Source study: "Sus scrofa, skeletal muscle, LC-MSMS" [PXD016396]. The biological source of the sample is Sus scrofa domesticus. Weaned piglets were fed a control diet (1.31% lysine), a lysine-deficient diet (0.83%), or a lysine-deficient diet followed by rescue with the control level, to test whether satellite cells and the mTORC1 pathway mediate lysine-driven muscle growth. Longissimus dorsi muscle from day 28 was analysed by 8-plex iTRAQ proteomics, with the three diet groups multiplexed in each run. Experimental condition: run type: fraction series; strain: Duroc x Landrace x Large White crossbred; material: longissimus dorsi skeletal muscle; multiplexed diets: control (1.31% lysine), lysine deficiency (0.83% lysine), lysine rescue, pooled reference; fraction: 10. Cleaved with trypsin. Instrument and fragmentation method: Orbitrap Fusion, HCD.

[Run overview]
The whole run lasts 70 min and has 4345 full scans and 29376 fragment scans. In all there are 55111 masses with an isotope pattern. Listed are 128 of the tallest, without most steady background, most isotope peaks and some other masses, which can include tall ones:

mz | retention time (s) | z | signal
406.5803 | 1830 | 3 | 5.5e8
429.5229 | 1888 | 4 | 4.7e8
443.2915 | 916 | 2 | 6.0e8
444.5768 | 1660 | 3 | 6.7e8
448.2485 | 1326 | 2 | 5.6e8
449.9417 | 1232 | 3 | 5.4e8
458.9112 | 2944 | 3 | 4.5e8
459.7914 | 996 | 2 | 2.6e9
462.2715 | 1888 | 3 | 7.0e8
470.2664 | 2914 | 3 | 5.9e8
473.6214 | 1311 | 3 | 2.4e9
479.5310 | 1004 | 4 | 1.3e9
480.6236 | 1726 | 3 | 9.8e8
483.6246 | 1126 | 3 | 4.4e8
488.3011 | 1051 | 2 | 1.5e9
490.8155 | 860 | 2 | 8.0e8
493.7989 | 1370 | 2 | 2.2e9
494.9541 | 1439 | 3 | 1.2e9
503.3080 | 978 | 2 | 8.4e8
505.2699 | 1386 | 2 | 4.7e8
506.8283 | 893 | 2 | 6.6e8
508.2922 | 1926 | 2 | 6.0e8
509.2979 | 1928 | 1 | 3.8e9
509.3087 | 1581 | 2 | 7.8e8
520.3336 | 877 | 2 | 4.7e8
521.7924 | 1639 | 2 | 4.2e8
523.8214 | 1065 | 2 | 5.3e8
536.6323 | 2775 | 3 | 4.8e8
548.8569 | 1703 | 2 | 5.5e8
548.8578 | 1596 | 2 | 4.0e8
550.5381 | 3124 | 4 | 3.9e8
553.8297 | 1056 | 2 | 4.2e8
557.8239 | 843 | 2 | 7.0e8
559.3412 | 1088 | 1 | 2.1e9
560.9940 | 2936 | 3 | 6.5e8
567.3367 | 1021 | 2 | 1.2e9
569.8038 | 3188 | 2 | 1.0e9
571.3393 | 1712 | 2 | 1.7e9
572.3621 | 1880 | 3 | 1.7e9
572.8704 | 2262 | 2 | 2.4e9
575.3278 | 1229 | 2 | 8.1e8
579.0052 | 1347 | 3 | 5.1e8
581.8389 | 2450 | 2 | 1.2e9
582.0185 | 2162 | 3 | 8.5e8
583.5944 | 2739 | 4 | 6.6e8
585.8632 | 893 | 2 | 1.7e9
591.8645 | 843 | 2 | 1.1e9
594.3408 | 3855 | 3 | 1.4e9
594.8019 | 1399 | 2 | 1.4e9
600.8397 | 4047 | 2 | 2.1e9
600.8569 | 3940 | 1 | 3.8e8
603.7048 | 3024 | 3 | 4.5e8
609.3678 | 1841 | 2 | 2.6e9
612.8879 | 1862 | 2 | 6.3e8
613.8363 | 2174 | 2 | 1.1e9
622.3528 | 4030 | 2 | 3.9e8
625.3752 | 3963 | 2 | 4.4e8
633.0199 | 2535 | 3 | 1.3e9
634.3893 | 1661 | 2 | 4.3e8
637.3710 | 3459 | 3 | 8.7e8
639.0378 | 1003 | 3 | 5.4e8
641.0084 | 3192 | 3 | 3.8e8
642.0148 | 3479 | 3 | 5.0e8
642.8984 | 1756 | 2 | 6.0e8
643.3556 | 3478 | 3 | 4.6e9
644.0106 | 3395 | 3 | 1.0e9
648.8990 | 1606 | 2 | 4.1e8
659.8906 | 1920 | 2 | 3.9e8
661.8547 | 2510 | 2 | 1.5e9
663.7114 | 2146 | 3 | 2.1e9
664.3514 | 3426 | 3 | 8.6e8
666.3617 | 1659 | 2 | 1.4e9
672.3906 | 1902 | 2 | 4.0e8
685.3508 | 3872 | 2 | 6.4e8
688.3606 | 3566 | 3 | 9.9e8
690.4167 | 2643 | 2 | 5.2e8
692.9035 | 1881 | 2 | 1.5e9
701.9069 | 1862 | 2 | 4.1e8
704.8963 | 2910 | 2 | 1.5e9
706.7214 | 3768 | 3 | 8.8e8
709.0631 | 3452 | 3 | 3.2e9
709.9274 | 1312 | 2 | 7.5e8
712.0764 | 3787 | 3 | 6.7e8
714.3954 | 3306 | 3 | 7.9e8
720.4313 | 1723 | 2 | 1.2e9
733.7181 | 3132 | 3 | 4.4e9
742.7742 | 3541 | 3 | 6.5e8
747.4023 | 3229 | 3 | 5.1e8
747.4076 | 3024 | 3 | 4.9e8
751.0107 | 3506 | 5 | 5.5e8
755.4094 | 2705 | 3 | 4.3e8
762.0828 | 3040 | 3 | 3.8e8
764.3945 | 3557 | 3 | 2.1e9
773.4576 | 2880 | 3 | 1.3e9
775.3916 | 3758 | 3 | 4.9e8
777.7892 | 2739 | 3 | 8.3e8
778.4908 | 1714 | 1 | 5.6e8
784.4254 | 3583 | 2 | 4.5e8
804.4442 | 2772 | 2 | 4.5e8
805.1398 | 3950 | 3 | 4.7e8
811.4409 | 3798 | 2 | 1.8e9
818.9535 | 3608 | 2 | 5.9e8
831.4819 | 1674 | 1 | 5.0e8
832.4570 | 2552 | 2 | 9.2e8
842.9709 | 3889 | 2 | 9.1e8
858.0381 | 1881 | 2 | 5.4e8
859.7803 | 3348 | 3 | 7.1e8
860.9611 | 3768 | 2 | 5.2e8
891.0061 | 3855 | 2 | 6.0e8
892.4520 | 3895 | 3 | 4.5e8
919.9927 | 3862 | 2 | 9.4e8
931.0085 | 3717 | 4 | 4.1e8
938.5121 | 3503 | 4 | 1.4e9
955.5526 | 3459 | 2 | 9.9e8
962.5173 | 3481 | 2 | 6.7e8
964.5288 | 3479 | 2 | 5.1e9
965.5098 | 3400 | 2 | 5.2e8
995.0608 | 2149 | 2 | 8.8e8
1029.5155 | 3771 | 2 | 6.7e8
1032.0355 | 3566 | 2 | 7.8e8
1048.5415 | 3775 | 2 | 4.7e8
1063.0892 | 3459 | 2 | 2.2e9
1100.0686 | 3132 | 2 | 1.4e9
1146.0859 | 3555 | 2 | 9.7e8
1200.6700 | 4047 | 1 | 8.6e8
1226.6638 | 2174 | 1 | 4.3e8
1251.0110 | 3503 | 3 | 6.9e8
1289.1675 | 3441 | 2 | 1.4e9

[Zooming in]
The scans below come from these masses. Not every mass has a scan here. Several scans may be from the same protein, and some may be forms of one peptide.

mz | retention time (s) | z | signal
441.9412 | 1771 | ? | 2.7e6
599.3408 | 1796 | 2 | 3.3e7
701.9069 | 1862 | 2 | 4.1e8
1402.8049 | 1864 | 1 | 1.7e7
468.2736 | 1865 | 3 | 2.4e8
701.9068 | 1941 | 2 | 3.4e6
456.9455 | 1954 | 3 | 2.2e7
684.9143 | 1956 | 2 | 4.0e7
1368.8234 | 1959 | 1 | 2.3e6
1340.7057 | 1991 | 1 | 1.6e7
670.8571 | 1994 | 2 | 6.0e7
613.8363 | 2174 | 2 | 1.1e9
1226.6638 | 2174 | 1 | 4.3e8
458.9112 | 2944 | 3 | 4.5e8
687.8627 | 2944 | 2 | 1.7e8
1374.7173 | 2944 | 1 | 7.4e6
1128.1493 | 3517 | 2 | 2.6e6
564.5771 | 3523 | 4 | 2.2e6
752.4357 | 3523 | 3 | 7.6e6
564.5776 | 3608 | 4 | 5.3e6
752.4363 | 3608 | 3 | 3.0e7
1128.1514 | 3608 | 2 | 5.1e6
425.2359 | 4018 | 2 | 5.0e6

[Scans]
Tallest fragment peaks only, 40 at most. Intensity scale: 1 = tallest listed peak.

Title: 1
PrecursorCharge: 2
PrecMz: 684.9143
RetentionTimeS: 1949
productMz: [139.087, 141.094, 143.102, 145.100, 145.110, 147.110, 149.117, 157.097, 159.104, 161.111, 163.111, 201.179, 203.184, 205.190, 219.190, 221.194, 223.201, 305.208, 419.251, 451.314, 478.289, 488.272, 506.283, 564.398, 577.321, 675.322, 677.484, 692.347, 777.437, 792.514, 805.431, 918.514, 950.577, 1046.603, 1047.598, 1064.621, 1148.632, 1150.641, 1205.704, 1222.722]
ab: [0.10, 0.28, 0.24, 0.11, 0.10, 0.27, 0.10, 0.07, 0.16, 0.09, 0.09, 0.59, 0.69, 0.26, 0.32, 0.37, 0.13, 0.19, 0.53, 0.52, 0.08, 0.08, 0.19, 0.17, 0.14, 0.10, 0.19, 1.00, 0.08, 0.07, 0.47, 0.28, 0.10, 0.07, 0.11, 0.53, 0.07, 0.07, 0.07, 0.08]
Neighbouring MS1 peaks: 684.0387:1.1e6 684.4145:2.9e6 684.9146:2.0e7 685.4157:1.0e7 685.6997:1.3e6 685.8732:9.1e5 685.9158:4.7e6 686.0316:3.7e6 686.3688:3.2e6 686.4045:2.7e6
First choice: (itraq8)-NSADLLK(itraq8)
ID confidence: confident, 99%
Annotation: 692.347 is b4, 419.251 is b1, 451.314 is y1, 805.431 is b5, 918.514 is b6, 506.283 is b2, 677.484 is y3, 564.398 is y2, 577.321 is b3, 675.322 is b4-17, 950.577 is y6, 478.289 is a2, 777.437 is a5, 488.272 is b2-18, 792.514 is y4

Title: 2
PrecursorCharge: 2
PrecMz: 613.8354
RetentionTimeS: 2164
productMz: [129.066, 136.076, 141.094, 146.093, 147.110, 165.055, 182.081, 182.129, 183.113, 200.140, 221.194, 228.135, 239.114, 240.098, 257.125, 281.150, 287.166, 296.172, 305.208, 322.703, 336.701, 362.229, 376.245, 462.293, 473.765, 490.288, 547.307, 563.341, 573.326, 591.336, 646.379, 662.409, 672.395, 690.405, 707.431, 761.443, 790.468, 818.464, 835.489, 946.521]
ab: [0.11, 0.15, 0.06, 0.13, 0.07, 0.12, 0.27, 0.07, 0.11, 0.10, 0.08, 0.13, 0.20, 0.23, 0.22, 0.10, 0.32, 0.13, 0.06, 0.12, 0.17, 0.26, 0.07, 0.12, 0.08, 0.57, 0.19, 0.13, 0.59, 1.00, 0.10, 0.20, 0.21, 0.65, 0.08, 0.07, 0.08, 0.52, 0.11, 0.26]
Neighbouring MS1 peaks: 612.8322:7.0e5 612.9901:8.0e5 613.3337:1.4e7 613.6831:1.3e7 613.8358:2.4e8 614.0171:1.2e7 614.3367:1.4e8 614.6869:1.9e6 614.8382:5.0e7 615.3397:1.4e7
First choice: (itraq8)-GQTVQQVY
ID confidence: confident, 99%
Annotation: 591.336 is b3, 690.405 is b4, 573.326 is b3-18, 490.288 is b2, 818.464 is b5, 182.081 is y1, 362.229 is b1, 946.521 is b6, 257.125 is internal QQ, 672.395 is b4-18, 662.409 is a4, 136.076 is immonium Y, 563.341 is a3, 228.135 is internal VQ, 462.293 is a2, 200.140 is internal VQ-28, 281.150 is y2, 790.468 is a5

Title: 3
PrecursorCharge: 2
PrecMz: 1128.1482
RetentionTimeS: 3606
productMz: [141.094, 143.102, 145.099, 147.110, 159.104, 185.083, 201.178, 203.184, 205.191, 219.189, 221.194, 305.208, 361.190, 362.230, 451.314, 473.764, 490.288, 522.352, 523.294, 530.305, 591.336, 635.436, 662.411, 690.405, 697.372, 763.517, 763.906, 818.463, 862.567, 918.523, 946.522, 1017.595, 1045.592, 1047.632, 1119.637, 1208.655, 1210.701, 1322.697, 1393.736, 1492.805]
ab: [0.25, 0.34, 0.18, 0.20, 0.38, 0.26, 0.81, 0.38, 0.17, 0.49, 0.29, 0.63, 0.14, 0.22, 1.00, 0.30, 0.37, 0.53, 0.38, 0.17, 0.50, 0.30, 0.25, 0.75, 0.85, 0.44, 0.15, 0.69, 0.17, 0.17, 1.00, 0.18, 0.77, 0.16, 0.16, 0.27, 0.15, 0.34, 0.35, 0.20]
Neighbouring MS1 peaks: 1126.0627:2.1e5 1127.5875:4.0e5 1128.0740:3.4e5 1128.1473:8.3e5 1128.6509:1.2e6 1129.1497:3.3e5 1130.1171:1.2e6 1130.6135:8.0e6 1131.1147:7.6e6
Against scan 2, this peptide measures about 1028.63 Da heavier. Recurring here: scan 2's b1, b2, b3, b4, b5 and b6. Shifted by that mass: scan 2's y1 to 1210.701 (y9 here).
First choice: (itraq8)-GQTVQQVYNAVGALAK(itraq8)
ID confidence: confident, 99%
Annotation: 946.522 is b6, 451.314 is y1, 1045.592 is b7, 690.405 is b4, 818.463 is b5, 522.352 is y2, 591.336 is b3, 490.288 is b2, 1393.736 is b10, 1322.697 is b9, 635.436 is y3, 1208.655 is b8, 662.411 is a4, 362.230 is b1, 1492.805 is b11, 1017.595 is a7, 862.567 is y6, 918.523 is a6, 1119.637 is parent-17(2+), 1047.632 is y8, 1210.701 is y9

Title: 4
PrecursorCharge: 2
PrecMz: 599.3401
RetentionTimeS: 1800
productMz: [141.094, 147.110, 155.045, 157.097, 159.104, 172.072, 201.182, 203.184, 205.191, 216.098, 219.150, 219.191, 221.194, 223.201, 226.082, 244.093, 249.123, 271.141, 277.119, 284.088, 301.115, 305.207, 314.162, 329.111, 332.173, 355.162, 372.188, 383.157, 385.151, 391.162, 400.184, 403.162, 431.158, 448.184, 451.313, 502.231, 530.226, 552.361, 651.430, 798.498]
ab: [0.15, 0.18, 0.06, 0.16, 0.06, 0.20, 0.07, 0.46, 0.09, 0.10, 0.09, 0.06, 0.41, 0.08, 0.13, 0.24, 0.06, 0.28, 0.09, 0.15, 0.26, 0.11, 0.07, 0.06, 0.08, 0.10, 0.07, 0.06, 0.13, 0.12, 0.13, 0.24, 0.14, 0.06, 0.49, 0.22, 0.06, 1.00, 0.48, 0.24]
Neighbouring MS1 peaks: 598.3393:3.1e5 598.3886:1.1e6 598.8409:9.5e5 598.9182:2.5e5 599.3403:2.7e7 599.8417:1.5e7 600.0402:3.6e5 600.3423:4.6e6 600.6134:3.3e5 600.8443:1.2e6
First choice: VGNEFVTK(itraq8)
ID confidence: confident, 99%
Annotation: 552.361 is y2, 451.313 is y1, 651.430 is y3, 271.141 is b3, 301.115 is internal GNE, 798.498 is y4, 244.093 is internal NE, 172.072 is internal GN, 157.097 is b2, 400.184 is b4, 226.082 is internal NE-18, 391.162 is internal NEF, 216.098 is internal NE-28, 277.119 is internal EF, 372.188 is a4, 249.123 is internal EF-28, 530.226 is b5-17, 448.184 is internal GNEF, 383.157 is b4-17

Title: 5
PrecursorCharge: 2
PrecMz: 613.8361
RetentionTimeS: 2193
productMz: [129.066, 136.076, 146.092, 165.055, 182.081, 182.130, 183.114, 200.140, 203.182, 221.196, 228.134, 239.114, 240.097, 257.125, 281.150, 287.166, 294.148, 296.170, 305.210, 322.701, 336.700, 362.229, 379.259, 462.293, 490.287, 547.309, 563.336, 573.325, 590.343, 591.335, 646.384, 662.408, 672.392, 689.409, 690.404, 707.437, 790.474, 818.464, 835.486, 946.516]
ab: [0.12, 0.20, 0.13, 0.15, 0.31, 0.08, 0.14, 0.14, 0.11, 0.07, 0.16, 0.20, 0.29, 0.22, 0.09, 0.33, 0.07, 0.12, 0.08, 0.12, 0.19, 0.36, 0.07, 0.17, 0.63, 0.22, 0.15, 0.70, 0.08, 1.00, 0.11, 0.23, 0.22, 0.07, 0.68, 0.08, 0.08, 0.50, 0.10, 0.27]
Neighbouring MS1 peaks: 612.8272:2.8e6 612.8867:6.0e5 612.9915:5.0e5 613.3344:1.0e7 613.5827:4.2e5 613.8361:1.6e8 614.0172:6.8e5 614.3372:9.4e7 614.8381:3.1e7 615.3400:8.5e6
Same precursor as scan 2 and at about the same time. The peaks in common include scan 2's b1, b2, b3, b4, b5, b6, y1 and y2.
First choice: (itraq8)-GQTVQQVY
ID confidence: confident, 99%
Annotation: 591.335 is b3, 573.325 is b3-18, 690.404 is b4, 490.287 is b2, 818.464 is b5, 362.229 is b1, 182.081 is y1, 946.516 is b6, 662.408 is a4, 257.125 is internal QQ, 672.392 is b4-18, 136.076 is immonium Y, 462.293 is a2, 228.134 is internal VQ, 563.336 is a3, 200.140 is internal VQ-28, 281.150 is y2, 305.210 is tag ion

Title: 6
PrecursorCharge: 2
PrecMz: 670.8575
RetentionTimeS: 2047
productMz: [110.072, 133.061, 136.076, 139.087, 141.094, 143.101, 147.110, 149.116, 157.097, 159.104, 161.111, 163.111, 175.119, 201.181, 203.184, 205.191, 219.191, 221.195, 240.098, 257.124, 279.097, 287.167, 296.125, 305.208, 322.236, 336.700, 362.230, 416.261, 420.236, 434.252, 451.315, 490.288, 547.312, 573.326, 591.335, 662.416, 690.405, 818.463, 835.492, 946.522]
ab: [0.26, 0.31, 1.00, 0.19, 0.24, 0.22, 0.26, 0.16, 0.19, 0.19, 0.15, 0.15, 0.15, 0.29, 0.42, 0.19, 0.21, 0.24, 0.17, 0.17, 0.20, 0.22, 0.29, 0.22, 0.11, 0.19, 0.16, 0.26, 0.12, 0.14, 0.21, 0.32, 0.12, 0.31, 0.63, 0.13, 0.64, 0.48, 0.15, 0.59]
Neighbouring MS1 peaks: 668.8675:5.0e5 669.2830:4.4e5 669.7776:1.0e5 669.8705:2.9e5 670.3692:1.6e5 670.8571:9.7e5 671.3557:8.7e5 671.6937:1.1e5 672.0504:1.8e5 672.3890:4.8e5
Compared with scan 5, the neutral mass is about 114.04 Da heavier. Shared peaks include that scan's b1, b2, b3, b4, b5 and b6. Shifted by that mass: scan 5's y1 to 296.125 (y2 here).
First choice: (itraq8)-GQTVQQVYN
ID confidence: confident, 99%
Annotation: 136.076 is immonium Y, 690.405 is b4, 591.335 is b3, 946.522 is b6, 818.463 is b5, 490.288 is b2, 133.061 is y1, 573.326 is b3-18, 296.125 is y2, 279.097 is y2-17, 257.124 is internal QQ, 362.230 is b1

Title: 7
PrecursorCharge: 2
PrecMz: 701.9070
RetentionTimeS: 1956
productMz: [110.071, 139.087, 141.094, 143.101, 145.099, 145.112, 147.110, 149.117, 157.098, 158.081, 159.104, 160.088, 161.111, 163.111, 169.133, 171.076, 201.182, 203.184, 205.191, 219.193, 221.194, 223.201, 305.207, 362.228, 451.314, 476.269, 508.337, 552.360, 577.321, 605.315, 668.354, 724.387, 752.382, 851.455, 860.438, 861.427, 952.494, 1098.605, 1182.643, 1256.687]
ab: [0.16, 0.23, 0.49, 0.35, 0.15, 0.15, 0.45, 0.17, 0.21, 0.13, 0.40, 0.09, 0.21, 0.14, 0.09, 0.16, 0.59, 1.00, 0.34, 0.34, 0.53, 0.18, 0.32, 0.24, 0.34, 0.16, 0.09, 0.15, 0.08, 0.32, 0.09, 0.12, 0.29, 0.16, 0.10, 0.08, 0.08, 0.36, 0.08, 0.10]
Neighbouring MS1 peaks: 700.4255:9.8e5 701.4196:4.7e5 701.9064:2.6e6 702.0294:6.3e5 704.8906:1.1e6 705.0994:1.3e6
Against scan 4, the neutral mass is about 205.13 Da heavier. The peaks in common include scan 4's y1 and y2. Moved by the same mass: scan 4's b2 to 362.228 (b1 here), b3 to 476.269 (b2 here), b4 to 605.315 (b3 here).
First choice: (itraq8)-GNEFVTK(itraq8)
ID confidence: confident, 99%
Annotation: 451.314 is y1, 605.315 is b3, 305.207 is tag ion, 752.382 is b4, 362.228 is b1, 476.269 is b2, 851.455 is b5, 552.360 is y2, 724.387 is a4, 952.494 is b6, 577.321 is a3

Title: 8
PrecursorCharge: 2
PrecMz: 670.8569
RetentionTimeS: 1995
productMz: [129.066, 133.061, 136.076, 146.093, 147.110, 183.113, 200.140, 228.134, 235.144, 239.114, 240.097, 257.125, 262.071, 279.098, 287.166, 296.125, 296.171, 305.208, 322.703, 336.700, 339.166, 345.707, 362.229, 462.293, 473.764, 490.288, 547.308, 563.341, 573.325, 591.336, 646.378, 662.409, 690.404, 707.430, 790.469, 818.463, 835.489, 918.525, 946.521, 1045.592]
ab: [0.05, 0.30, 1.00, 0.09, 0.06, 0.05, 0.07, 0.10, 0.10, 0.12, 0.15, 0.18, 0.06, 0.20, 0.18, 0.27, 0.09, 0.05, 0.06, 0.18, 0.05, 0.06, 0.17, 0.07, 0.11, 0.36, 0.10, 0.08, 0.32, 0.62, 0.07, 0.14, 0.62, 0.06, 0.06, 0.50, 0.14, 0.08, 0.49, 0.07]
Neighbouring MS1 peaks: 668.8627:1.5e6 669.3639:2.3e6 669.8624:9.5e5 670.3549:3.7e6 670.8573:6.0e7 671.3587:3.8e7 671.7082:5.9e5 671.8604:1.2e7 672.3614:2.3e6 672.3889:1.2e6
The same precursor as scan 6. Recurring here: that scan's b1, b2, b3, b4, b5, b6, y1 and y2.
First choice: (itraq8)-GQTVQQVYN
ID confidence: confident, 99%
Annotation: 136.076 is immonium Y, 690.404 is b4, 591.336 is b3, 818.463 is b5, 946.521 is b6, 490.288 is b2, 573.325 is b3-18, 133.061 is y1, 296.125 is y2, 279.098 is y2-17, 257.125 is internal QQ, 362.229 is b1, 662.409 is a4, 228.134 is internal VQ, 918.525 is a6, 563.341 is a3, 1045.592 is b7, 462.293 is a2, 200.140 is internal VQ-28, 790.469 is a5

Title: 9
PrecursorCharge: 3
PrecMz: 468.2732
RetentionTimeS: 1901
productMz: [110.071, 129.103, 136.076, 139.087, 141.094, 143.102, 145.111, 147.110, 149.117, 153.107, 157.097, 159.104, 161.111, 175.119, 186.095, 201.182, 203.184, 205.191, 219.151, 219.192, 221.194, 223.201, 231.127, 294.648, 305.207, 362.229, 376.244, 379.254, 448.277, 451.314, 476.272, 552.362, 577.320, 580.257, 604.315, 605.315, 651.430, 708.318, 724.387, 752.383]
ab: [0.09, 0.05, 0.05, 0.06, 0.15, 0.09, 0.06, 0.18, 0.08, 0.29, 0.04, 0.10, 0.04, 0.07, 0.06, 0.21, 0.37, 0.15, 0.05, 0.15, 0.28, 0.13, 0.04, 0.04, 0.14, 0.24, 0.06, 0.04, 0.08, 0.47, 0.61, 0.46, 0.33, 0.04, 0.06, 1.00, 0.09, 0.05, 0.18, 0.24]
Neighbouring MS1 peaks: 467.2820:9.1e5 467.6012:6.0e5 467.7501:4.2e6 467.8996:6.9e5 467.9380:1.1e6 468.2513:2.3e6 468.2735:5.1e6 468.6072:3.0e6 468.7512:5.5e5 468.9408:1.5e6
The same neutral mass as scan 7, at another charge. Shared peaks include scan 7's b1, b2, b3, b4, y1 and y2.
First choice: (itraq8)-GNEFVTK(itraq8)
ID confidence: confident, 99%
Annotation: 605.315 is b3, 476.272 is b2, 451.314 is y1, 552.362 is y2, 577.320 is a3, 752.383 is b4, 362.229 is b1, 724.387 is a4, 651.430 is y3, 448.277 is a2

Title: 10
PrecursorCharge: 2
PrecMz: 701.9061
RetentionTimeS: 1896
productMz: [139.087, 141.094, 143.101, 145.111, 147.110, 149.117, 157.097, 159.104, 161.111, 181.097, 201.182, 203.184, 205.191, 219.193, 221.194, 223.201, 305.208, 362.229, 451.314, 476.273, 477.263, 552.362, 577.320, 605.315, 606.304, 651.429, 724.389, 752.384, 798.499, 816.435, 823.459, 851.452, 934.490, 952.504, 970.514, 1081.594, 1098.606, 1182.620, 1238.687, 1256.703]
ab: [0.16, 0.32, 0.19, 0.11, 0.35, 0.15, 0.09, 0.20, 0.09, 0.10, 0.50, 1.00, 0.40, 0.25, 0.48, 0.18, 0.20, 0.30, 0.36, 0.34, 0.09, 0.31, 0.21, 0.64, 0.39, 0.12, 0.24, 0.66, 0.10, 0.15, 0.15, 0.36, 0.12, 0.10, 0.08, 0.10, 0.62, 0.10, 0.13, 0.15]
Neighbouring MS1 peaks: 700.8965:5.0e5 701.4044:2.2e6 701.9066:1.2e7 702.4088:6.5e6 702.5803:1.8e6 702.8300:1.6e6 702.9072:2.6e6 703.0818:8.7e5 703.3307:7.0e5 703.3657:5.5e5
Same neutral mass as scan 9, in a different charge state and at about the same time. Recurring here: that scan's b1, b2, b3, b4, y1, y2 and y3.
First choice: (itraq8)-GNEFVTK(itraq8)
ID confidence: confident, 99%
Annotation: 752.384 is b4, 605.315 is b3, 851.452 is b5, 451.314 is y1, 476.273 is b2, 552.362 is y2, 362.229 is b1, 724.389 is a4, 577.320 is a3, 305.208 is tag ion, 823.459 is a5, 651.429 is y3, 934.490 is b6-18, 952.504 is b6, 798.499 is y4

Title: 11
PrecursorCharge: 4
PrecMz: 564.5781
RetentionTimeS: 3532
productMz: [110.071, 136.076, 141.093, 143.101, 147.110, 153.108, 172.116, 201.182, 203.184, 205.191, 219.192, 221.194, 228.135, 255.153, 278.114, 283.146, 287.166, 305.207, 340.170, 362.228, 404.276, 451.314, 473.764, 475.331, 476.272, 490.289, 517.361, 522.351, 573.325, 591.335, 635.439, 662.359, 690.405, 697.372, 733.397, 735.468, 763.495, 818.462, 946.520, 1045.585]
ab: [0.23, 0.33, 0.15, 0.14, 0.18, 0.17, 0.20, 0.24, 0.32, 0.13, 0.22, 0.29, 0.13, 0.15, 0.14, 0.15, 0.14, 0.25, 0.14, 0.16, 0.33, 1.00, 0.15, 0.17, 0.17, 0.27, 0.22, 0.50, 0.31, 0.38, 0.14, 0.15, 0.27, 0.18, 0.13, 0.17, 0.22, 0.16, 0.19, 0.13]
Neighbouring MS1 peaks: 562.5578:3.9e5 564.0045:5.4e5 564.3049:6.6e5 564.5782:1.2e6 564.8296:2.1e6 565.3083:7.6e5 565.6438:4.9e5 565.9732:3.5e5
The same neutral mass as scan 3, in a different charge state. The peaks in common include scan 3's b3, b4, b5, b6, b7, y1, y2 and y3.
First choice: (itraq8)-GQTVQQVYNAVGALAK(itraq8)
ID confidence: confident, 99%
Annotation: 451.314 is y1, 522.351 is y2, 591.335 is b3, 136.076 is immonium Y, 573.325 is b3-18, 490.289 is b2, 690.405 is b4, 305.207 is tag ion, 763.495 is y5, 946.520 is b6, 818.462 is b5, 362.228 is b1, 635.439 is y3, 278.114 is internal YN, 1045.585 is b7

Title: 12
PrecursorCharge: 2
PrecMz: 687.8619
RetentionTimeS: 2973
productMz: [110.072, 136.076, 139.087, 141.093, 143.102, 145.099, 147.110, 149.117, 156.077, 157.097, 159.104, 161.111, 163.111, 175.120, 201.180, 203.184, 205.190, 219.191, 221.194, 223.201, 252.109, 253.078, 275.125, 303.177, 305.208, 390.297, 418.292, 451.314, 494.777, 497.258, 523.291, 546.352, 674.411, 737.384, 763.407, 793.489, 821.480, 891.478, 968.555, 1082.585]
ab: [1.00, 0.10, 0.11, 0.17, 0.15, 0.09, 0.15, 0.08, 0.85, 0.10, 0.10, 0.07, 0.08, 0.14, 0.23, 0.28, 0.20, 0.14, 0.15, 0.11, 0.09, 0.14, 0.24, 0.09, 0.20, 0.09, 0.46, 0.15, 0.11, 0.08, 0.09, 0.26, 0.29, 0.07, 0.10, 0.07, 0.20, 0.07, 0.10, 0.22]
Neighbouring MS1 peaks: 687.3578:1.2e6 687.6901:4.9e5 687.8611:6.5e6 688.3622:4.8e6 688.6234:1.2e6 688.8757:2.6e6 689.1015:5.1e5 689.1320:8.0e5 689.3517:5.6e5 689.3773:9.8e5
First choice: (itraq8)-LQQFFNHH
ID confidence: confident, 99%
Annotation: 110.072 is immonium H, 156.077 is y1, 418.292 is b1, 674.411 is b3, 546.352 is b2, 275.125 is y2-18, 1082.585 is b6, 821.480 is b4, 968.555 is b5, 252.109 is internal NH, 390.297 is a1, 793.489 is a4

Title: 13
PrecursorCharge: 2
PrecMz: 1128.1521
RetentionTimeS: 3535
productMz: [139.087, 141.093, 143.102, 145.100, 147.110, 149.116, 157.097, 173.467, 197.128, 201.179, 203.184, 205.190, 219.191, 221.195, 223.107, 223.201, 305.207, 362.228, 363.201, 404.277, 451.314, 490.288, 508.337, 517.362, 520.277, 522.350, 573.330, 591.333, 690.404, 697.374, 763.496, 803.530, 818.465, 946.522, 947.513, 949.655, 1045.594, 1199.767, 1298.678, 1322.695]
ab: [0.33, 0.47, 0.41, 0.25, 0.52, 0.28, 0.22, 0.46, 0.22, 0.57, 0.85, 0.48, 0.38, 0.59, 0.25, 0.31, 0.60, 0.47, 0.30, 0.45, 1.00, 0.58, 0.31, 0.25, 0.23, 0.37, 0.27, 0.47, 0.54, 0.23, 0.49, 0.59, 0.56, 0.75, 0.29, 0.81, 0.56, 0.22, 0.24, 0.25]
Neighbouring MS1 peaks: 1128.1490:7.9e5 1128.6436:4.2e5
Same neutral mass as scan 11, in a different charge state and at about the same time. Recurring here: scan 11's b3, b4, b5, b6, b7, y1, y2 and y5.
First choice: (itraq8)-GQTVQQVYNAVGALAK(itraq8)
ID confidence: confident, 99%
Annotation: 451.314 is y1, 946.522 is b6, 490.288 is b2, 1045.594 is b7, 818.465 is b5, 690.404 is b4, 763.496 is y5, 362.228 is b1, 591.333 is b3, 522.350 is y2, 573.330 is b3-18, 1322.695 is b9

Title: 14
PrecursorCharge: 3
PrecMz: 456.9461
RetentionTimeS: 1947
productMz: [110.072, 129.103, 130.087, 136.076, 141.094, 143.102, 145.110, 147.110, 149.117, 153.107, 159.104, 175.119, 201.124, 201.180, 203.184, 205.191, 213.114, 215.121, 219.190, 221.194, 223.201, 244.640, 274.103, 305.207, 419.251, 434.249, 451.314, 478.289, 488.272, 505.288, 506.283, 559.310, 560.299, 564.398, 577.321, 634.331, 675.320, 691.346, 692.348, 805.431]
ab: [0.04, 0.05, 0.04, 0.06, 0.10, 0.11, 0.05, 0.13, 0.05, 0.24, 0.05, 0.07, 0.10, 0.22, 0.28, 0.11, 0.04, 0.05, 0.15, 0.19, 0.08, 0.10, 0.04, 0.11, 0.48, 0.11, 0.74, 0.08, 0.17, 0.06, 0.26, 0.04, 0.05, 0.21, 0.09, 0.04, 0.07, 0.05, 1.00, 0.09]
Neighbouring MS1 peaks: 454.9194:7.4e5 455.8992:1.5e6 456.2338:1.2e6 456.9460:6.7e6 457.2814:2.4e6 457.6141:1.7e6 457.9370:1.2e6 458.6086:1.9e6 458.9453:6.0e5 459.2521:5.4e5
Same neutral mass as scan 1, at another charge and at about the same time. The peaks in common include scan 1's b1, b2, b3, b4, b5, y1 and y2.
First choice: (itraq8)-NSADLLK(itraq8)
ID confidence: confident, 99%
Annotation: 692.348 is b4, 451.314 is y1, 419.251 is b1, 506.283 is b2, 564.398 is y2, 488.272 is b2-18, 577.321 is b3, 805.431 is b5, 478.289 is a2, 675.320 is b4-17, 560.299 is b3-17, 274.103 is internal SAD, 559.310 is b3-18

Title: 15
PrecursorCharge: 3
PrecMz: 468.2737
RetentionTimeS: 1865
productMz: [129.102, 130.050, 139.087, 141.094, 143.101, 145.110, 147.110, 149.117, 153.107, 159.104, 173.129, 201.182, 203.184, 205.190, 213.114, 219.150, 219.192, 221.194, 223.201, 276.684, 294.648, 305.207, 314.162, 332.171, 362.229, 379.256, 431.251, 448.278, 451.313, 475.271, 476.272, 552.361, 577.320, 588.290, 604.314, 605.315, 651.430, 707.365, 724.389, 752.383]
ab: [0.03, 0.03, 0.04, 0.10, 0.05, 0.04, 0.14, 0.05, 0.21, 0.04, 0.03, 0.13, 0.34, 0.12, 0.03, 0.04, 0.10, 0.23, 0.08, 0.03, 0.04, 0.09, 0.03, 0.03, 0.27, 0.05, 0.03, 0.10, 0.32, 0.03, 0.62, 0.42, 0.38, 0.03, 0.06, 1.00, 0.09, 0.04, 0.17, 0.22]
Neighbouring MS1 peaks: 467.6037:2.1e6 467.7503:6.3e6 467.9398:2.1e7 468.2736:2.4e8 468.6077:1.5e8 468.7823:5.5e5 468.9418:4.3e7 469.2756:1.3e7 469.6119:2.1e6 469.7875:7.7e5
Same neutral mass as scan 7, at another charge, but 2 min earlier. The peaks in common include that scan's b1, b2, b3, b4, y1 and y2.
First choice: (itraq8)-GNEFVTK(itraq8)
ID confidence: confident, 99%
Annotation: 605.315 is b3, 476.272 is b2, 552.361 is y2, 577.320 is a3, 451.313 is y1, 362.229 is b1, 752.383 is b4, 724.389 is a4, 448.278 is a2, 305.207 is tag ion, 651.430 is y3, 276.684 is y2(2+), 588.290 is b3-17

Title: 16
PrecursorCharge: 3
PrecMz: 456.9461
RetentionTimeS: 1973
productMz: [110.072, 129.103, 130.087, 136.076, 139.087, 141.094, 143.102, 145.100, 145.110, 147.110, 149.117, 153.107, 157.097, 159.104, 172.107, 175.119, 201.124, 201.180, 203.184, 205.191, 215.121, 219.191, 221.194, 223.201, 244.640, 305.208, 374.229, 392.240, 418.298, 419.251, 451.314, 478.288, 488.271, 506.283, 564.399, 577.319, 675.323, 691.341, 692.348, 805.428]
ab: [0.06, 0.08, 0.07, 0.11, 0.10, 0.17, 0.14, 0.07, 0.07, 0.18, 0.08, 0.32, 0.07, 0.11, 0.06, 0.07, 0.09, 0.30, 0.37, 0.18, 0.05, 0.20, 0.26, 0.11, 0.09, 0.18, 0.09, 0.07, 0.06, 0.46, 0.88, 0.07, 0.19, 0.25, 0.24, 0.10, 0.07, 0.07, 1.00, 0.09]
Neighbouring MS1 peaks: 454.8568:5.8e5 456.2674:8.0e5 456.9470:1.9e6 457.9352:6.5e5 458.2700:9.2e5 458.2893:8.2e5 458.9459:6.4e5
Same precursor as scan 14 and at about the same time. Shared peaks include that scan's b1, b2, b3, b4, b5, y1 and y2.
First choice: (itraq8)-NSADLLK(itraq8)
ID confidence: confident, 99%
Annotation: 692.348 is b4, 451.314 is y1, 419.251 is b1, 506.283 is b2, 564.399 is y2, 488.271 is b2-18, 305.208 is tag ion, 577.319 is b3, 805.428 is b5, 478.288 is a2, 675.323 is b4-17

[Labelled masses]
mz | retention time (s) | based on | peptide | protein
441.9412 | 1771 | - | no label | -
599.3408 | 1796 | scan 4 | VGNEFVTK(itraq8) | MYH1 (or a close relative)
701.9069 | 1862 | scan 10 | (itraq8)-GNEFVTK(itraq8) | MYH1 (or a close relative)
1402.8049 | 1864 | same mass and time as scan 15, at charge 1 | (itraq8)-GNEFVTK(itraq8) | MYH1 (or a close relative)
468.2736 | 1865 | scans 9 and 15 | (itraq8)-GNEFVTK(itraq8) | MYH1 (or a close relative)
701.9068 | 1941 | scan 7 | (itraq8)-GNEFVTK(itraq8) | MYH1 (or a close relative)
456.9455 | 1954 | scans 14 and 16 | (itraq8)-NSADLLK(itraq8) | MYH1 (or a close relative)
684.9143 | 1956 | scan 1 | (itraq8)-NSADLLK(itraq8) | MYH1 (or a close relative)
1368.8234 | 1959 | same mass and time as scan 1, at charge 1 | (itraq8)-NSADLLK(itraq8) | MYH1 (or a close relative)
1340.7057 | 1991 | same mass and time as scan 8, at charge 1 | (itraq8)-GQTVQQVYN | MYH1 (or a close relative)
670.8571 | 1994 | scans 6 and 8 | (itraq8)-GQTVQQVYN | MYH1 (or a close relative)
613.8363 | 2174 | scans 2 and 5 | (itraq8)-GQTVQQVY | MYH1 (or a close relative)
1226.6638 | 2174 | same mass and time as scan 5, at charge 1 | (itraq8)-GQTVQQVY | MYH1 (or a close relative)
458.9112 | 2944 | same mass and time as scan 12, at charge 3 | (itraq8)-LQQFFNHH | MYH1 (or a close relative)
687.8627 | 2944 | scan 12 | (itraq8)-LQQFFNHH | MYH1 (or a close relative)
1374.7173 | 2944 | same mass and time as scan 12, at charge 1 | (itraq8)-LQQFFNHH | MYH1 (or a close relative)
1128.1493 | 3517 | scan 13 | (itraq8)-GQTVQQVYNAVGALAK(itraq8) | MYH1 (or a close relative)
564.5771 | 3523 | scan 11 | (itraq8)-GQTVQQVYNAVGALAK(itraq8) | MYH1 (or a close relative)
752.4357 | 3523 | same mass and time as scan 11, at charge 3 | (itraq8)-GQTVQQVYNAVGALAK(itraq8) | MYH1 (or a close relative)
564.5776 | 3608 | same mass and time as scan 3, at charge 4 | (itraq8)-GQTVQQVYNAVGALAK(itraq8) | MYH1 (or a close relative)
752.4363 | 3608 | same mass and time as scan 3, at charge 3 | (itraq8)-GQTVQQVYNAVGALAK(itraq8) | MYH1 (or a close relative)
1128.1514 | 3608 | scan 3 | (itraq8)-GQTVQQVYNAVGALAK(itraq8) | MYH1 (or a close relative)
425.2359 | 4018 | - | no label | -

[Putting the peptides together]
- Scans 1, 2, 3, 4, 5, 6, 7, 8, 9, 10, 11, 12, 13, 14, 15 and 16: 7 peptides of Myosin-1 (MYH1, Q9TV61). These scans cover residues 394-400, 409-432 and 488-495 of its 1939 residues. Each could also come from a close relative.